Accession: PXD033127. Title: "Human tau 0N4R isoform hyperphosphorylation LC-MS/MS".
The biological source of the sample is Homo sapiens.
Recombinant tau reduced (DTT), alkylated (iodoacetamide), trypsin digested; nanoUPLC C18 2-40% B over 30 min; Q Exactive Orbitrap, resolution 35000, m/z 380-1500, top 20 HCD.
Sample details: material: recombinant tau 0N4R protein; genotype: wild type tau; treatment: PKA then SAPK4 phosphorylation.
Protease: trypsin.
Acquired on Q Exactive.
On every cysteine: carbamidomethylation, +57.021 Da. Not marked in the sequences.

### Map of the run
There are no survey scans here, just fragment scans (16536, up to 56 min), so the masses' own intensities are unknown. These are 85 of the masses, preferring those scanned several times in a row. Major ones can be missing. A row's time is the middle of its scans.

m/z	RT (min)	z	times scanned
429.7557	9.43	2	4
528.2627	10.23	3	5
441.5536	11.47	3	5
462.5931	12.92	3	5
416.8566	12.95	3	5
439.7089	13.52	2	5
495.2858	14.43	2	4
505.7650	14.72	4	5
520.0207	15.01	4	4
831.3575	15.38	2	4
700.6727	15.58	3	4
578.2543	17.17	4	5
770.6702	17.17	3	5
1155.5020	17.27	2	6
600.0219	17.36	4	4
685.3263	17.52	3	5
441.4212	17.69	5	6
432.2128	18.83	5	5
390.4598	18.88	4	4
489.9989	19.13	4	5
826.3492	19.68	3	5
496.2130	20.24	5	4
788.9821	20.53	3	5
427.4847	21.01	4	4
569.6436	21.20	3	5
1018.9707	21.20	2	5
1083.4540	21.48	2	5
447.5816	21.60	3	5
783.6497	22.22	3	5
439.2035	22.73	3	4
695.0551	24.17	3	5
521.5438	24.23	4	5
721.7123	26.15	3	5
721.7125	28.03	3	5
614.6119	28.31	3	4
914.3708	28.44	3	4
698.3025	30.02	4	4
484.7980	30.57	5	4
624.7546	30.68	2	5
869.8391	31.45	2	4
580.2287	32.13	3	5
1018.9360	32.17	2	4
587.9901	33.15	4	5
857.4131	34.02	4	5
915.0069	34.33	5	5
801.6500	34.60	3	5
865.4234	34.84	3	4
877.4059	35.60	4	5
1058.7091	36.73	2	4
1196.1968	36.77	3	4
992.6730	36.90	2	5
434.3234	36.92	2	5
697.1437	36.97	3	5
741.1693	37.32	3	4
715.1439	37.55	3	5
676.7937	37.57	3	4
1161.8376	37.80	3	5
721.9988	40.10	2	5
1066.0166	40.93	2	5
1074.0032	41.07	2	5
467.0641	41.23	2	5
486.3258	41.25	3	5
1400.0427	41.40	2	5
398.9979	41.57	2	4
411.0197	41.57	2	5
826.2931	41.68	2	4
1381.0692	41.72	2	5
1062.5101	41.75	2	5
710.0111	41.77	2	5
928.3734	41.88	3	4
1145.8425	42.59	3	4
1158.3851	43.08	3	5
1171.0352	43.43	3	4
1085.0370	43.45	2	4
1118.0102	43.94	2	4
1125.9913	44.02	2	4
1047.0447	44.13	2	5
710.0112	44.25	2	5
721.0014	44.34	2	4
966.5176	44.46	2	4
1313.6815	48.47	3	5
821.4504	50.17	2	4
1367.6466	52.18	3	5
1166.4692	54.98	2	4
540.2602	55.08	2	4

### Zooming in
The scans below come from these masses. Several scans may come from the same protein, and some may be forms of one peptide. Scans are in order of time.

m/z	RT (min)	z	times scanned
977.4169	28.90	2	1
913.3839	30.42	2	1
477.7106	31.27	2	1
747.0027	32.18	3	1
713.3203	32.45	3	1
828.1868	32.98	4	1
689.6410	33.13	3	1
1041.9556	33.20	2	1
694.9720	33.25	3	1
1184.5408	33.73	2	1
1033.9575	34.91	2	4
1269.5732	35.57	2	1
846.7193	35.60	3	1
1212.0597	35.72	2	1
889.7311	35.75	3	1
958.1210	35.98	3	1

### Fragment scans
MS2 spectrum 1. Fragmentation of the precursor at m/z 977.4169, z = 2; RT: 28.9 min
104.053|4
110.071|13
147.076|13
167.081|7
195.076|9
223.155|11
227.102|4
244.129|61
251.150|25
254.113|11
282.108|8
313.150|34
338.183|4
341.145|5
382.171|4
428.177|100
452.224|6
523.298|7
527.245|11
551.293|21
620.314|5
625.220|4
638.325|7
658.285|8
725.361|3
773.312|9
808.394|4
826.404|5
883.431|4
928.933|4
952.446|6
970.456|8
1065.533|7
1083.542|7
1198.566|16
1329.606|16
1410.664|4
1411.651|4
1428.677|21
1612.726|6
Best candidate: HLSNVSSTGSIDMVDS(ph)PQ
Estimated probability: 0.99
Alternative assignments: none close
Fragment ions:
104.053|4 immonium M
110.071|13 immonium H
147.076|13 y1
167.081|7 unassigned
195.076|9 unassigned
223.155|11 a2
227.102|4 y2-NH3
244.129|61 y2
251.150|25 b2
254.113|11 unassigned
282.108|8 unassigned
313.150|34 y3-H3PO4
338.183|4 b3
341.145|5 unassigned
382.171|4 unassigned
428.177|100 y4-H3PO4
452.224|6 b4
523.298|7 a5
527.245|11 y5-H3PO4
551.293|21 b5
620.314|5 b6-H2O
625.220|4 y5
638.325|7 b6
658.285|8 y6-H3PO4
725.361|3 b7
773.312|9 y7-H3PO4
808.394|4 b8-H2O
826.404|5 b8
883.431|4 b9
928.933|4 unassigned
952.446|6 b10-H2O
970.456|8 b10
1065.533|7 b11-H2O
1083.542|7 b11
1198.566|16 b12
1329.606|16 b13
1410.664|4 b14-H2O
1411.651|4 b14-NH3
1428.677|21 b14
1612.726|6 b16-H3PO4

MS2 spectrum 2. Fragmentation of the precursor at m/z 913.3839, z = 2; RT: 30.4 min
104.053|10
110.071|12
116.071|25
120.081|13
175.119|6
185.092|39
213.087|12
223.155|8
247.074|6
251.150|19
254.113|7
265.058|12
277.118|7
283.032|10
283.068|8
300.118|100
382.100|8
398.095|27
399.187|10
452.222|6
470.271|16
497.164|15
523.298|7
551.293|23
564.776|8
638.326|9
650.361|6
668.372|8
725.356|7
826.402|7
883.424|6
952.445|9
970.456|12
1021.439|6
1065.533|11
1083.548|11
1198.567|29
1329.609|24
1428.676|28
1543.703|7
Relative to scan 1, the neutral mass is about 128.07 Da lighter. Recurring here: scan 1's b7, b8, b9, b10, b11, b12, b13 and b14. Shifted by that mass: that scan's y5 to 497.164 (y4 here).
Best candidate: HLSNVSSTGSIDMVDS(ph)P
Estimated probability: 0.99
Alternative assignments: none close
Fragment ions:
104.053|10 immonium M
110.071|12 immonium H
116.071|25 y1
120.081|13 unassigned
175.119|6 unassigned
185.092|39 y2-H3PO4
213.087|12 unassigned
223.155|8 a2
247.074|6 internal DM
251.150|19 b2
254.113|7 unassigned
265.058|12 y2-H2O
277.118|7 unassigned
283.032|10 internal DS(ph)
283.068|8 y2
300.118|100 y3-H3PO4
382.100|8 internal VDS(ph)
398.095|27 y3
399.187|10 y4-H3PO4
452.222|6 b4
470.271|16 unassigned
497.164|15 y4
523.298|7 a5
551.293|23 b5
564.776|8 unassigned
638.326|9 b6
650.361|6 unassigned
668.372|8 unassigned
725.356|7 b7
826.402|7 b8
883.424|6 b9
952.445|9 b10-H2O
970.456|12 b10
1021.439|6 unassigned
1065.533|11 b11-H2O
1083.548|11 b11
1198.567|29 b12
1329.609|24 b13
1428.676|28 b14
1543.703|7 b15

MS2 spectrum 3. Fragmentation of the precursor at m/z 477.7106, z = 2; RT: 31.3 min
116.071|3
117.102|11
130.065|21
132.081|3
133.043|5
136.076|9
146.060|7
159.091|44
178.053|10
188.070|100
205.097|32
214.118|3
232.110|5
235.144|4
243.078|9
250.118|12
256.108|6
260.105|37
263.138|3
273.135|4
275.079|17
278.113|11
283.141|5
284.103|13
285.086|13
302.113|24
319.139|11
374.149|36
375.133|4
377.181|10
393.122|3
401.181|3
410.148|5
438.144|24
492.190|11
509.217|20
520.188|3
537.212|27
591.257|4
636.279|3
Best candidate: VCNYVNW
Estimated probability: 0.98
Alternative assignments: none close
Fragment ions:
116.071|3 unassigned
117.102|11 unassigned
130.065|21 unassigned
132.081|3 unassigned
133.043|5 immonium C(cam)
136.076|9 immonium Y
146.060|7 unassigned
159.091|44 immonium W
178.053|10 unassigned
188.070|100 unassigned
205.097|32 y1
214.118|3 internal VN
232.110|5 a2
235.144|4 internal YV-CO
243.078|9 unassigned
250.118|12 internal NY-CO
256.108|6 unassigned
260.105|37 b2
263.138|3 internal YV
273.135|4 unassigned
275.079|17 internal CN
278.113|11 internal NY
283.141|5 unassigned
284.103|13 unassigned
285.086|13 unassigned
302.113|24 y2-NH3
319.139|11 y2
374.149|36 b3
375.133|4 unassigned
377.181|10 internal NYV
393.122|3 unassigned
401.181|3 y3-NH3
410.148|5 unassigned
438.144|24 internal CNY
492.190|11 unassigned
509.217|20 a4
520.188|3 b4-NH3
537.212|27 b4
591.257|4 unassigned
636.279|3 b5

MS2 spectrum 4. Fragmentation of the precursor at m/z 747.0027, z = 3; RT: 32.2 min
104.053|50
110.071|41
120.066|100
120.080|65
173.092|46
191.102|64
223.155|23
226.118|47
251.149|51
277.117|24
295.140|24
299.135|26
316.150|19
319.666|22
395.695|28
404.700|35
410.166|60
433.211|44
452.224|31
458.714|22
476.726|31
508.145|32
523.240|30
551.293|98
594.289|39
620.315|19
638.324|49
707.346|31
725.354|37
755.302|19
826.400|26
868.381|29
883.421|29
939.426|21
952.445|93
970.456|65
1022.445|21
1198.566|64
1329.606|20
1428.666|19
Compared with scan 1, the neutral mass is about 285.17 Da heavier. Recurring here: that scan's b6, b7, b8, b9, b10, b12, b13 and b14.
Best candidate: HLSNVSSTGSIDMVDS(ph)PQLAT
Estimated probability: 0.99
Alternative assignments: none close
Fragment ions:
104.053|50 immonium M
110.071|41 immonium H
120.066|100 y1
120.080|65 unassigned
173.092|46 y2-H2O
191.102|64 y2
223.155|23 a2
226.118|47 internal PQ
251.149|51 b2
277.117|24 unassigned
295.140|24 unassigned
299.135|26 unassigned
316.150|19 internal SID
319.666|22 b6++
395.695|28 unassigned
404.700|35 b8-H2O++
410.166|60 unassigned
433.211|44 b9-H2O++
452.224|31 b4
458.714|22 unassigned
476.726|31 b10-H2O++
508.145|32 internal DS(ph)PQ
523.240|30 unassigned
551.293|98 b5
594.289|39 unassigned
620.315|19 b6-H2O
638.324|49 b6
707.346|31 b7-H2O
725.354|37 b7
755.302|19 unassigned
826.400|26 b8
868.381|29 unassigned
883.421|29 b9
939.426|21 unassigned
952.445|93 b10-H2O
970.456|65 b10
1022.445|21 unassigned
1198.566|64 b12
1329.606|20 b13
1428.666|19 b14

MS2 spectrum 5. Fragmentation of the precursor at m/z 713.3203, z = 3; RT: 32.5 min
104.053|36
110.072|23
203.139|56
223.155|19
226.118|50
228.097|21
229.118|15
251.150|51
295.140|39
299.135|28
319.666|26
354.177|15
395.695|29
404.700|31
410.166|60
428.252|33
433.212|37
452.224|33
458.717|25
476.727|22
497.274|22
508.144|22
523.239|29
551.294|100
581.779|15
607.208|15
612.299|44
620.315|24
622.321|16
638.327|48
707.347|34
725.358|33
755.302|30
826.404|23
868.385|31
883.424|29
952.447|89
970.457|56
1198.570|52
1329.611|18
Against scan 4, this peptide measures about 101.05 Da lighter. Shared peaks include scan 4's b6, b6++, b7, b8, b9, b10, b12 and b13.
Best candidate: HLSNVSSTGSIDMVDS(ph)PQLA
Estimated probability: 0.99
Alternative assignments: none close
Fragment ions:
104.053|36 immonium M
110.072|23 immonium H
203.139|56 y2
223.155|19 a2
226.118|50 internal PQ
228.097|21 unassigned
229.118|15 internal ID
251.150|51 b2
295.140|39 unassigned
299.135|28 unassigned
319.666|26 b6++
354.177|15 b7-H2O++
395.695|29 unassigned
404.700|31 b8-H2O++
410.166|60 unassigned
428.252|33 y4
433.212|37 b9-H2O++
452.224|33 b4
458.717|25 unassigned
476.727|22 b10-H2O++
497.274|22 y5-H3PO4
508.144|22 internal DS(ph)PQ
523.239|29 unassigned
551.294|100 b5
581.779|15 unassigned
607.208|15 unassigned
612.299|44 y6-H3PO4
620.315|24 b6-H2O
622.321|16 unassigned
638.327|48 b6
707.347|34 b7-H2O
725.358|33 b7
755.302|30 unassigned
826.404|23 b8
868.385|31 unassigned
883.424|29 b9
952.447|89 b10-H2O
970.457|56 b10
1198.570|52 b12
1329.611|18 b13

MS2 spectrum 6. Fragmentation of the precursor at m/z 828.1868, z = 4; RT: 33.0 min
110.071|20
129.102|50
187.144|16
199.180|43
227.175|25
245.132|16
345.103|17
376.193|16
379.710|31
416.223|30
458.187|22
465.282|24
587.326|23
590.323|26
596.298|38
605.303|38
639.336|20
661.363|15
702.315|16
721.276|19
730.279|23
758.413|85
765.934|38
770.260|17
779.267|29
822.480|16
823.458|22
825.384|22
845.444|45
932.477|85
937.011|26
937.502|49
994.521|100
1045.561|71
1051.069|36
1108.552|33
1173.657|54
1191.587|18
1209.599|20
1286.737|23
Best candidate: IITHPNFNGNTLDNDIMLIKLSSPATLNSR
Estimated probability: 0.99
Alternative assignments: none close
Fragment ions:
110.071|20 immonium H
129.102|50 unassigned
187.144|16 unassigned
199.180|43 a2
227.175|25 b2
245.132|16 internal IM
345.103|17 internal DND
376.193|16 y3
379.710|31 y7++
416.223|30 unassigned
458.187|22 internal LDND
465.282|24 b4
587.326|23 y11++
590.323|26 y5
596.298|38 b11-H2O++
605.303|38 b11++
639.336|20 unassigned
661.363|15 y6
702.315|16 unassigned
721.276|19 unassigned
730.279|23 unassigned
758.413|85 y7
765.934|38 y14++
770.260|17 unassigned
779.267|29 unassigned
822.480|16 y15++
823.458|22 unassigned
825.384|22 b15-NH3++
845.444|45 y8
932.477|85 y9
937.011|26 y17++
937.502|49 unassigned
994.521|100 unassigned
1045.561|71 y10
1051.069|36 y19++
1108.552|33 b10
1173.657|54 y11
1191.587|18 b11-H2O
1209.599|20 b11
1286.737|23 y12

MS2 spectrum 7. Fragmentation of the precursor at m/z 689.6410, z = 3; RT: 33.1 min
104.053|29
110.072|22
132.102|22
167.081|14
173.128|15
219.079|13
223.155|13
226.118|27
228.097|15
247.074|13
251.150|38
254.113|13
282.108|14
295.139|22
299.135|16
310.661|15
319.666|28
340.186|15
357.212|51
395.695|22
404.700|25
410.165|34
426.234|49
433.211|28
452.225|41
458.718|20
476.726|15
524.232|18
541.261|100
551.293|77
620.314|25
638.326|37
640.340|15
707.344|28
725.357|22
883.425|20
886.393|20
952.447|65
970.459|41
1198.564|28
Relative to scan 5, this peptide measures about 71.04 Da lighter. Recurring here: that scan's b4, b5, b6, b6++, b7, b9, b10 and b12. Shifted by that mass: that scan's y2 to 132.102 (y1 here), y4 to 357.212 (y3 here).
Best candidate: HLSNVSSTGSIDMVDS(ph)PQL
Estimated probability: 0.95
Alternative assignments: none close
Fragment ions:
104.053|29 immonium M
110.072|22 immonium H
132.102|22 y1
167.081|14 unassigned
173.128|15 unassigned
219.079|13 internal DM-CO
223.155|13 a2
226.118|27 internal PQ
228.097|15 unassigned
247.074|13 internal DM
251.150|38 b2
254.113|13 unassigned
282.108|14 unassigned
295.139|22 unassigned
299.135|16 unassigned
310.661|15 b6-H2O++
319.666|28 b6++
340.186|15 y3-NH3
357.212|51 y3
395.695|22 unassigned
404.700|25 b8-H2O++
410.165|34 unassigned
426.234|49 y4-H3PO4
433.211|28 b9-H2O++
452.225|41 b4
458.718|20 unassigned
476.726|15 b10-H2O++
524.232|18 unassigned
541.261|100 y5-H3PO4
551.293|77 b5
620.314|25 b6-H2O
638.326|37 b6
640.340|15 unassigned
707.344|28 b7-H2O
725.357|22 b7
883.425|20 b9
886.393|20 y8-H3PO4
952.447|65 b10-H2O
970.459|41 b10
1198.564|28 b12

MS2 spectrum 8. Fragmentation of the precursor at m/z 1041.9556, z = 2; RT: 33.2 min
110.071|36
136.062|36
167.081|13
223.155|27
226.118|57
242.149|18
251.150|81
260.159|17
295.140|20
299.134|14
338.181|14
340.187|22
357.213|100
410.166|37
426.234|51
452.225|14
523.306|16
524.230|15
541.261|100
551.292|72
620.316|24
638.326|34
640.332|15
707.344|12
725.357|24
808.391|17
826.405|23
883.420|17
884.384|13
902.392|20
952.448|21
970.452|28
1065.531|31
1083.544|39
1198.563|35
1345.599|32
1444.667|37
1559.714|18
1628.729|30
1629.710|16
Against scan 7, the neutral mass is about 16.00 Da heavier. Shared peaks include that scan's b4, b5, b6, b7, b9, b10, b12 and y3.
Best candidate: HLSNVSSTGSIDM(ox)VDS(ph)PQL
Estimated probability: 0.99
Alternative assignments: none close
Fragment ions:
110.071|36 immonium H
136.062|36 unassigned
167.081|13 unassigned
223.155|27 a2
226.118|57 internal PQ
242.149|18 y2-H2O
251.150|81 b2
260.159|17 y2
295.140|20 unassigned
299.134|14 unassigned
338.181|14 b3
340.187|22 y3-NH3
357.213|100 y3
410.166|37 unassigned
426.234|51 y4-H3PO4
452.225|14 b4
523.306|16 unassigned
524.230|15 unassigned
541.261|100 y5-H3PO4
551.292|72 b5
620.316|24 b6-H2O
638.326|34 b6
640.332|15 y6-H3PO4
707.344|12 b7-H2O
725.357|24 b7
808.391|17 b8-H2O
826.405|23 b8
883.420|17 b9
884.384|13 unassigned
902.392|20 y8-H3PO4
952.448|21 b10-H2O
970.452|28 b10
1065.531|31 b11-H2O
1083.544|39 b11
1198.563|35 b12
1345.599|32 b13
1444.667|37 b14
1559.714|18 b15
1628.729|30 b16-H3PO4
1629.710|16 unassigned

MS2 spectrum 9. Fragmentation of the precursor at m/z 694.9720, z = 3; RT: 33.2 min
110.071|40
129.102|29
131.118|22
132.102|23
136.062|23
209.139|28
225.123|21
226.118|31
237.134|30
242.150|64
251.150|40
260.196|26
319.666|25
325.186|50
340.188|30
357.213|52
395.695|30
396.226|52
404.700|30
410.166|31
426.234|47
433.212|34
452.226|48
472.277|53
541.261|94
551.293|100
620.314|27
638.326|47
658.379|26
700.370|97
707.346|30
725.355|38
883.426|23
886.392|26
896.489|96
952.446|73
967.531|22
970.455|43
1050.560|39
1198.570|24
Same neutral mass as scan 8, in a different charge state and at about the same time. Shared peaks include scan 8's b4, b5, b6, b7, b9, b10, b12 and y3.
Best candidate: HLSNVSSTGSIDM(ox)VDS(ph)PQL
Estimated probability: 0.98
Alternative assignments: none close
Fragment ions:
110.071|40 immonium H
129.102|29 unassigned
131.118|22 unassigned
132.102|23 y1
136.062|23 unassigned
209.139|28 unassigned
225.123|21 unassigned
226.118|31 internal PQ
237.134|30 unassigned
242.150|64 y2-H2O
251.150|40 b2
260.196|26 unassigned
319.666|25 b6++
325.186|50 unassigned
340.188|30 y3-NH3
357.213|52 y3
395.695|30 unassigned
396.226|52 unassigned
404.700|30 b8-H2O++
410.166|31 unassigned
426.234|47 y4-H3PO4
433.212|34 b9-H2O++
452.226|48 b4
472.277|53 unassigned
541.261|94 y5-H3PO4
551.293|100 b5
620.314|27 b6-H2O
638.326|47 b6
658.379|26 unassigned
700.370|97 unassigned
707.346|30 b7-H2O
725.355|38 b7
883.426|23 b9
886.392|26 unassigned
896.489|96 unassigned
952.446|73 b10-H2O
967.531|22 unassigned
970.455|43 b10
1050.560|39 unassigned
1198.570|24 b12

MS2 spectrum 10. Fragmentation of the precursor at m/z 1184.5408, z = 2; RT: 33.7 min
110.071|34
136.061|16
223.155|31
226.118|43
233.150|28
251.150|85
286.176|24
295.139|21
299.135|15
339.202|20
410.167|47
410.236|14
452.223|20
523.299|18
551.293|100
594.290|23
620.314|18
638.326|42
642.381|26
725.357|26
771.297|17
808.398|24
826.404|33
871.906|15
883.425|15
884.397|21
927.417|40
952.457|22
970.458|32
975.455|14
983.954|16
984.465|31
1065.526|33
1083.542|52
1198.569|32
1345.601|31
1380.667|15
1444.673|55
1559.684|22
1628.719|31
Relative to scan 8, the neutral mass is about 285.17 Da heavier. Shared peaks include that scan's b7, b8, b9, b10, b11, b12, b13 and b14. Moved by the same mass: that scan's y3 to 642.381 (y6 here).
Best candidate: HLSNVSSTGSIDM(ox)VDS(ph)PQLATL
Estimated probability: 0.99
Alternative assignments: none close
Fragment ions:
110.071|34 immonium H
136.061|16 unassigned
223.155|31 a2
226.118|43 internal PQ
233.150|28 y2
251.150|85 b2
286.176|24 y3-H2O
295.139|21 unassigned
299.135|15 unassigned
339.202|20 internal PQL
410.167|47 unassigned
410.236|14 internal PQLA
452.223|20 b4
523.299|18 a5
551.293|100 b5
594.290|23 unassigned
620.314|18 b6-H2O
638.326|42 b6
642.381|26 y6
725.357|26 b7
771.297|17 unassigned
808.398|24 b8-H2O
826.404|33 b8
871.906|15 unassigned
883.425|15 b9
884.397|21 unassigned
927.417|40 b18-H3PO4++
952.457|22 unassigned
970.458|32 b10
975.455|14 unassigned
983.954|16 b19-H3PO4++
984.465|31 unassigned
1065.526|33 b11-H2O
1083.542|52 b11
1198.569|32 b12
1345.601|31 b13
1380.667|15 b14-CH4SO
1444.673|55 b14
1559.684|22 unassigned
1628.719|31 b16-H3PO4

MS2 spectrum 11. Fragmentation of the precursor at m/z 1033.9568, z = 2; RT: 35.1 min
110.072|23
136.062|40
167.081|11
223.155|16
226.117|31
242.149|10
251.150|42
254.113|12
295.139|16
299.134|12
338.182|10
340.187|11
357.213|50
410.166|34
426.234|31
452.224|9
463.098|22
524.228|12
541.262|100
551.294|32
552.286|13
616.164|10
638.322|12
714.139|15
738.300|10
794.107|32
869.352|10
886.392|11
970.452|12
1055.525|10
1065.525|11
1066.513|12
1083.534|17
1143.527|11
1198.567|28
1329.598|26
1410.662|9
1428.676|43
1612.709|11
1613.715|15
The same neutral mass as scan 7, in a different charge state, but 2 min later. Recurring here: scan 7's b2, b4, b5, b6, b10, b12 and y3.
Best candidate: HLSNVSSTGSIDMVDS(ph)PQL
Estimated probability: 0.99
Alternative assignments: none close
Fragment ions:
110.072|23 immonium H
136.062|40 unassigned
167.081|11 unassigned
223.155|16 a2
226.117|31 internal PQ
242.149|10 y2-H2O
251.150|42 b2
254.113|12 unassigned
295.139|16 unassigned
299.134|12 unassigned
338.182|10 b3
340.187|11 y3-NH3
357.213|50 y3
410.166|34 unassigned
426.234|31 y4-H3PO4
452.224|9 b4
463.098|22 unassigned
524.228|12 unassigned
541.262|100 y5-H3PO4
551.294|32 b5
552.286|13 unassigned
616.164|10 unassigned
638.322|12 b6
714.139|15 unassigned
738.300|10 y6
794.107|32 unassigned
869.352|10 y7
886.392|11 y8-H3PO4
970.452|12 b10
1055.525|10 unassigned
1065.525|11 b11-H2O
1066.513|12 b11-NH3
1083.534|17 b11
1143.527|11 y11-H3PO4
1198.567|28 b12
1329.598|26 b13
1410.662|9 b14-H2O
1428.676|43 b14
1612.709|11 b16-H3PO4
1613.715|15 b16-H3PO4 isotope

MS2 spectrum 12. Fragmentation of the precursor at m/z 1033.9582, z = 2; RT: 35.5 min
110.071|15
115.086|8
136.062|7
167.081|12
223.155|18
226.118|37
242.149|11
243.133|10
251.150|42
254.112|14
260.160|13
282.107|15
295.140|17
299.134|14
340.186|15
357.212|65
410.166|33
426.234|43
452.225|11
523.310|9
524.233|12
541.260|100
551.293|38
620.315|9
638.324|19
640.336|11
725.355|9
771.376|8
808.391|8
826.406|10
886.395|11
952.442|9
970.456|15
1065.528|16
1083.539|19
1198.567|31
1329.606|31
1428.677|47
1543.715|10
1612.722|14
Same neutral mass as scan 7, in a different charge state, but 2 min later. The peaks in common include scan 7's b2, b4, b5, b6, b7, b10, b12 and y3.
Best candidate: HLSNVSSTGSIDMVDS(ph)PQL
Estimated probability: 0.99
Alternative assignments: none close
Fragment ions:
110.071|15 immonium H
115.086|8 unassigned
136.062|7 unassigned
167.081|12 unassigned
223.155|18 a2
226.118|37 internal PQ
242.149|11 y2-H2O
243.133|10 y2-NH3
251.150|42 b2
254.112|14 unassigned
260.160|13 y2
282.107|15 unassigned
295.140|17 unassigned
299.134|14 unassigned
340.186|15 y3-NH3
357.212|65 y3
410.166|33 unassigned
426.234|43 y4-H3PO4
452.225|11 b4
523.310|9 unassigned
524.233|12 unassigned
541.260|100 y5-H3PO4
551.293|38 b5
620.315|9 b6-H2O
638.324|19 b6
640.336|11 unassigned
725.355|9 b7
771.376|8 y7-H3PO4
808.391|8 b8-H2O
826.406|10 b8
886.395|11 y8-H3PO4
952.442|9 b10-H2O
970.456|15 b10
1065.528|16 b11-H2O
1083.539|19 b11
1198.567|31 b12
1329.606|31 b13
1428.677|47 b14
1543.715|10 b15
1612.722|14 b16-H3PO4

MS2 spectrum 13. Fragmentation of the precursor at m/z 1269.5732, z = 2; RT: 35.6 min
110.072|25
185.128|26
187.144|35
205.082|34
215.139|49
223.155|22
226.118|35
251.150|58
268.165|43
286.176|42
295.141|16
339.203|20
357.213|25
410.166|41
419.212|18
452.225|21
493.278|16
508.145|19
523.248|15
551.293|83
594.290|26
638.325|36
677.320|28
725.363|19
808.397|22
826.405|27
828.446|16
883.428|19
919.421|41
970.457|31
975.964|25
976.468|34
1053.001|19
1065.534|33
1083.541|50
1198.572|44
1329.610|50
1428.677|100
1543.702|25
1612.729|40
Against scan 4, this peptide measures about 299.15 Da heavier. Recurring here: scan 4's b6, b7, b8, b9, b10, b12, b13 and b14. Moved by the same mass: that scan's y1 to 419.212 (y4 here).
Best candidate: HLSNVSSTGSIDMVDS(ph)PQLATLAD
Estimated probability: 0.99
Alternative assignments: none close
Fragment ions:
110.072|25 immonium H
185.128|26 internal LA
187.144|35 internal TL-CO
205.082|34 y2
215.139|49 internal TL
223.155|22 a2
226.118|35 internal PQ
251.150|58 b2
268.165|43 internal LAT-H2O
286.176|42 internal LAT
295.141|16 unassigned
339.203|20 internal PQL
357.213|25 internal ATLA
410.166|41 unassigned
419.212|18 y4
452.225|21 b4
493.278|16 unassigned
508.145|19 internal DS(ph)PQ
523.248|15 unassigned
551.293|83 b5
594.290|26 unassigned
638.325|36 b6
677.320|28 unassigned
725.363|19 b7
808.397|22 b8-H2O
826.405|27 b8
828.446|16 y8
883.428|19 b9
919.421|41 b18-H3PO4++
970.457|31 b10
975.964|25 b19-H3PO4++
976.468|34 b19-H3PO4++ isotope
1053.001|19 unassigned
1065.534|33 b11-H2O
1083.541|50 b11
1198.572|44 b12
1329.610|50 b13
1428.677|100 b14
1543.702|25 b15
1612.729|40 b16-H3PO4

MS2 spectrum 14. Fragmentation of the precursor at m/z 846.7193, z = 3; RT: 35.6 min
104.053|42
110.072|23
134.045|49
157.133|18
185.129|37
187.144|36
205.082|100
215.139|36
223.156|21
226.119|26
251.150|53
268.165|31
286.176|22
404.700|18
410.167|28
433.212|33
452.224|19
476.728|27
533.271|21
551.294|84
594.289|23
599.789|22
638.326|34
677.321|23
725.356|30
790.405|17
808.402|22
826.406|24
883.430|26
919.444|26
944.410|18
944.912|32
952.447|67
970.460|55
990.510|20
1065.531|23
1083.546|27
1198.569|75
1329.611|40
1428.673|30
The same neutral mass as scan 13, at another charge and at about the same time. The peaks in common include scan 13's b8, b9, b10, b11, b12, b13, b14 and y2.
Best candidate: HLSNVSSTGSIDMVDS(ph)PQLATLAD
Estimated probability: 0.90
Alternative assignments: HLSNVSSTGSIDMVDSPQLAT(ph)LAD (0.10)
Localization is not certain.
Fragment ions for the leading candidate:
104.053|42 immonium M
110.072|23 immonium H
134.045|49 y1
157.133|18 internal LA-CO
185.129|37 internal LA
187.144|36 internal TL-CO
205.082|100 y2
215.139|36 internal TL
223.156|21 a2
226.119|26 internal PQ
251.150|53 b2
268.165|31 internal LAT-H2O
286.176|22 internal LAT
404.700|18 b8-H2O++
410.167|28 unassigned
433.212|33 b9-H2O++
452.224|19 b4
476.728|27 b10-H2O++
533.271|21 b11-H2O++
551.294|84 b5
594.289|23 unassigned
599.789|22 b12++
638.326|34 b6
677.321|23 unassigned
725.356|30 b7
790.405|17 unassigned
808.402|22 b8-H2O
826.406|24 b8
883.430|26 b9
919.444|26 unassigned
944.410|18 unassigned
944.912|32 unassigned
952.447|67 b10-H2O
970.460|55 b10
990.510|20 unassigned
1065.531|23 b11-H2O
1083.546|27 b11
1198.569|75 b12
1329.611|40 b13
1428.673|30 b14

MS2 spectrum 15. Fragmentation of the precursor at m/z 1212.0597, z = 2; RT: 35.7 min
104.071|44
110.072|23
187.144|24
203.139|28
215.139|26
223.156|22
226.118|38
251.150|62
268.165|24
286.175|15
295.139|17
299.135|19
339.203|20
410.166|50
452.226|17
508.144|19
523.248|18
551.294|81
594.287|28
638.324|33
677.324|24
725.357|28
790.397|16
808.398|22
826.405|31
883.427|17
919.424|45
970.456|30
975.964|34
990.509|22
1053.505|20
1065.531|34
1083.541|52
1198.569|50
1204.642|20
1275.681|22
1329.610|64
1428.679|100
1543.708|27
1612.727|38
Compared with scan 13, the neutral mass is about 115.03 Da lighter. Shared peaks include scan 13's b8, b9, b10, b11, b12, b13, b14 and b15.
Best candidate: HLSNVSSTGSIDMVDS(ph)PQLATLA
Estimated probability: 0.98
Alternative assignments: none close
Fragment ions:
104.071|44 unassigned
110.072|23 immonium H
187.144|24 internal TL-CO
203.139|28 y2
215.139|26 internal TL
223.156|22 a2
226.118|38 internal PQ
251.150|62 b2
268.165|24 unassigned
286.175|15 y3-H2O
295.139|17 unassigned
299.135|19 unassigned
339.203|20 internal PQL
410.166|50 unassigned
452.226|17 b4
508.144|19 internal DS(ph)PQ
523.248|18 unassigned
551.294|81 b5
594.287|28 unassigned
638.324|33 b6
677.324|24 unassigned
725.357|28 b7
790.397|16 unassigned
808.398|22 b8-H2O
826.405|31 b8
883.427|17 b9
919.424|45 b18-H3PO4++
970.456|30 b10
975.964|34 b19-H3PO4++
990.509|22 unassigned
1053.505|20 unassigned
1065.531|34 b11-H2O
1083.541|52 b11
1198.569|50 b12
1204.642|20 unassigned
1275.681|22 unassigned
1329.610|64 b13
1428.679|100 b14
1543.708|27 b15
1612.727|38 b16-H3PO4

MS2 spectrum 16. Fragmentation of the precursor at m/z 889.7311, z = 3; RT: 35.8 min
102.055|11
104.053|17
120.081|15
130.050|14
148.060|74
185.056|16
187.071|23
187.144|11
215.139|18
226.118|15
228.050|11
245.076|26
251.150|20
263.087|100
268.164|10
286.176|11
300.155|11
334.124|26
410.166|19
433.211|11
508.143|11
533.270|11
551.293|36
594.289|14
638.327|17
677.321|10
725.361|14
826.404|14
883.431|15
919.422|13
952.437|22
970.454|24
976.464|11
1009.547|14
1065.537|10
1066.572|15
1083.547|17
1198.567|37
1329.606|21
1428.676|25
Against scan 14, the neutral mass is about 129.04 Da heavier. Recurring here: that scan's b7, b8, b9, b10, b11, b12, b13 and b14. Shifted by that mass: that scan's y1 to 263.087 (y2 here), y2 to 334.124 (y3 here).
Best candidate: HLSNVSSTGSIDMVDS(ph)PQLATLADE
Estimated probability: 0.95
Alternative assignments: none close
Fragment ions:
102.055|11 immonium E
104.053|17 immonium M
120.081|15 unassigned
130.050|14 y1-H2O
148.060|74 y1
185.056|16 unassigned
187.071|23 internal AD
187.144|11 internal TL-CO
215.139|18 internal TL
226.118|15 internal PQ
228.050|11 unassigned
245.076|26 y2-H2O
251.150|20 b2
263.087|100 y2
268.164|10 internal LAT-H2O
286.176|11 internal LAT
300.155|11 internal LAD
334.124|26 y3
410.166|19 unassigned
433.211|11 b9-H2O++
508.143|11 internal DS(ph)PQ
533.270|11 b11-H2O++
551.293|36 b5
594.289|14 unassigned
638.327|17 b6
677.321|10 unassigned
725.361|14 b7
826.404|14 b8
883.431|15 b9
919.422|13 b18-H3PO4++
952.437|22 unassigned
970.454|24 b10
976.464|11 unassigned
1009.547|14 unassigned
1065.537|10 b11-H2O
1066.572|15 unassigned
1083.547|17 b11
1198.567|37 b12
1329.606|21 b13
1428.676|25 b14

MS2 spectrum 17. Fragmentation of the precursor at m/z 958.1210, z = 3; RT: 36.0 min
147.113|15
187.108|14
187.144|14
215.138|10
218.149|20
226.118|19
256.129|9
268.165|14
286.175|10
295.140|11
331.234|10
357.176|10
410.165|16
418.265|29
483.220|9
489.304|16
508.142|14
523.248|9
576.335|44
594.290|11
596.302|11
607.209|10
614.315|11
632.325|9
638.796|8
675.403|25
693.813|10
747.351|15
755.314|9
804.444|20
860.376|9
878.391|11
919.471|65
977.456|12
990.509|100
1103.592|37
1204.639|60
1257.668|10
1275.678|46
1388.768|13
Best candidate: VSSTGSIDMVDS(ph)PQLATLADEVSASLAK
Estimated probability: 0.99
Alternative assignments: none close
Fragment ions:
147.113|15 y1
187.108|14 b2
187.144|14 internal TL-CO
215.138|10 internal TL
218.149|20 y2
226.118|19 internal PQ
256.129|9 b3-H2O
268.165|14 internal LAT-H2O
286.175|10 internal LAT
295.140|11 unassigned
331.234|10 y3
357.176|10 b4-H2O
410.165|16 unassigned
418.265|29 y4
483.220|9 unassigned
489.304|16 y5
508.142|14 internal DS(ph)PQ
523.248|9 unassigned
576.335|44 y6
594.290|11 unassigned
596.302|11 unassigned
607.209|10 unassigned
614.315|11 b7-H2O
632.325|9 b7
638.796|8 unassigned
675.403|25 y7
693.813|10 unassigned
747.351|15 b8
755.314|9 unassigned
804.444|20 y8
860.376|9 b9-H2O
878.391|11 b9
919.471|65 y9
977.456|12 b10
990.509|100 y10
1103.592|37 y11
1204.639|60 y12
1257.668|10 y13-H2O
1275.678|46 y13
1388.768|13 y14

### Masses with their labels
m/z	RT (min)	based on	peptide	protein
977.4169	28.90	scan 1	HLSNVSSTGSIDMVDS(ph)PQ	MAPT
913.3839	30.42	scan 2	HLSNVSSTGSIDMVDS(ph)P	MAPT
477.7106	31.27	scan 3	VCNYVNW	Trypsin (P00761) of Sus scrofa, a contaminant
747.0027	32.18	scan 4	HLSNVSSTGSIDMVDS(ph)PQLAT	MAPT
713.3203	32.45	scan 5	HLSNVSSTGSIDMVDS(ph)PQLA	MAPT
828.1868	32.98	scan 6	IITHPNFNGNTLDNDIMLIKLSSPATLNSR	Trypsin (P00761) of Sus scrofa, a contaminant
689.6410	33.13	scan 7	HLSNVSSTGSIDMVDS(ph)PQL	MAPT
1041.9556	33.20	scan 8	HLSNVSSTGSIDM(ox)VDS(ph)PQL	MAPT
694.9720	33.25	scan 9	HLSNVSSTGSIDM(ox)VDS(ph)PQL	MAPT
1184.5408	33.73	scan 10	HLSNVSSTGSIDM(ox)VDS(ph)PQLATL	MAPT
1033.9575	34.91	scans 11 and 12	HLSNVSSTGSIDMVDS(ph)PQL	MAPT
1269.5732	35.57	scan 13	HLSNVSSTGSIDMVDS(ph)PQLATLAD	MAPT
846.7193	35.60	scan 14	HLSNVSSTGSIDMVDS(ph)PQLATLAD (site uncertain)	MAPT
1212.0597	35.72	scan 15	HLSNVSSTGSIDMVDS(ph)PQLATLA	MAPT
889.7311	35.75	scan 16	HLSNVSSTGSIDMVDS(ph)PQLATLADE	MAPT
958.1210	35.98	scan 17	VSSTGSIDMVDS(ph)PQLATLADEVSASLAK	MAPT

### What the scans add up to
- Scans 1, 2, 4, 5, 7, 8, 9, 10, 11, 12, 13, 14, 15, 16 and 17: 10 peptides of Microtubule-associated protein tau (MAPT, P10636). These scans cover residues 724-755 of its 758 residues.
- Scans 3 and 6: 2 peptides of Trypsin (P00761, Sus scrofa), a common contaminant. These scans cover residues 78-107 and 217-223 of its 231 residues.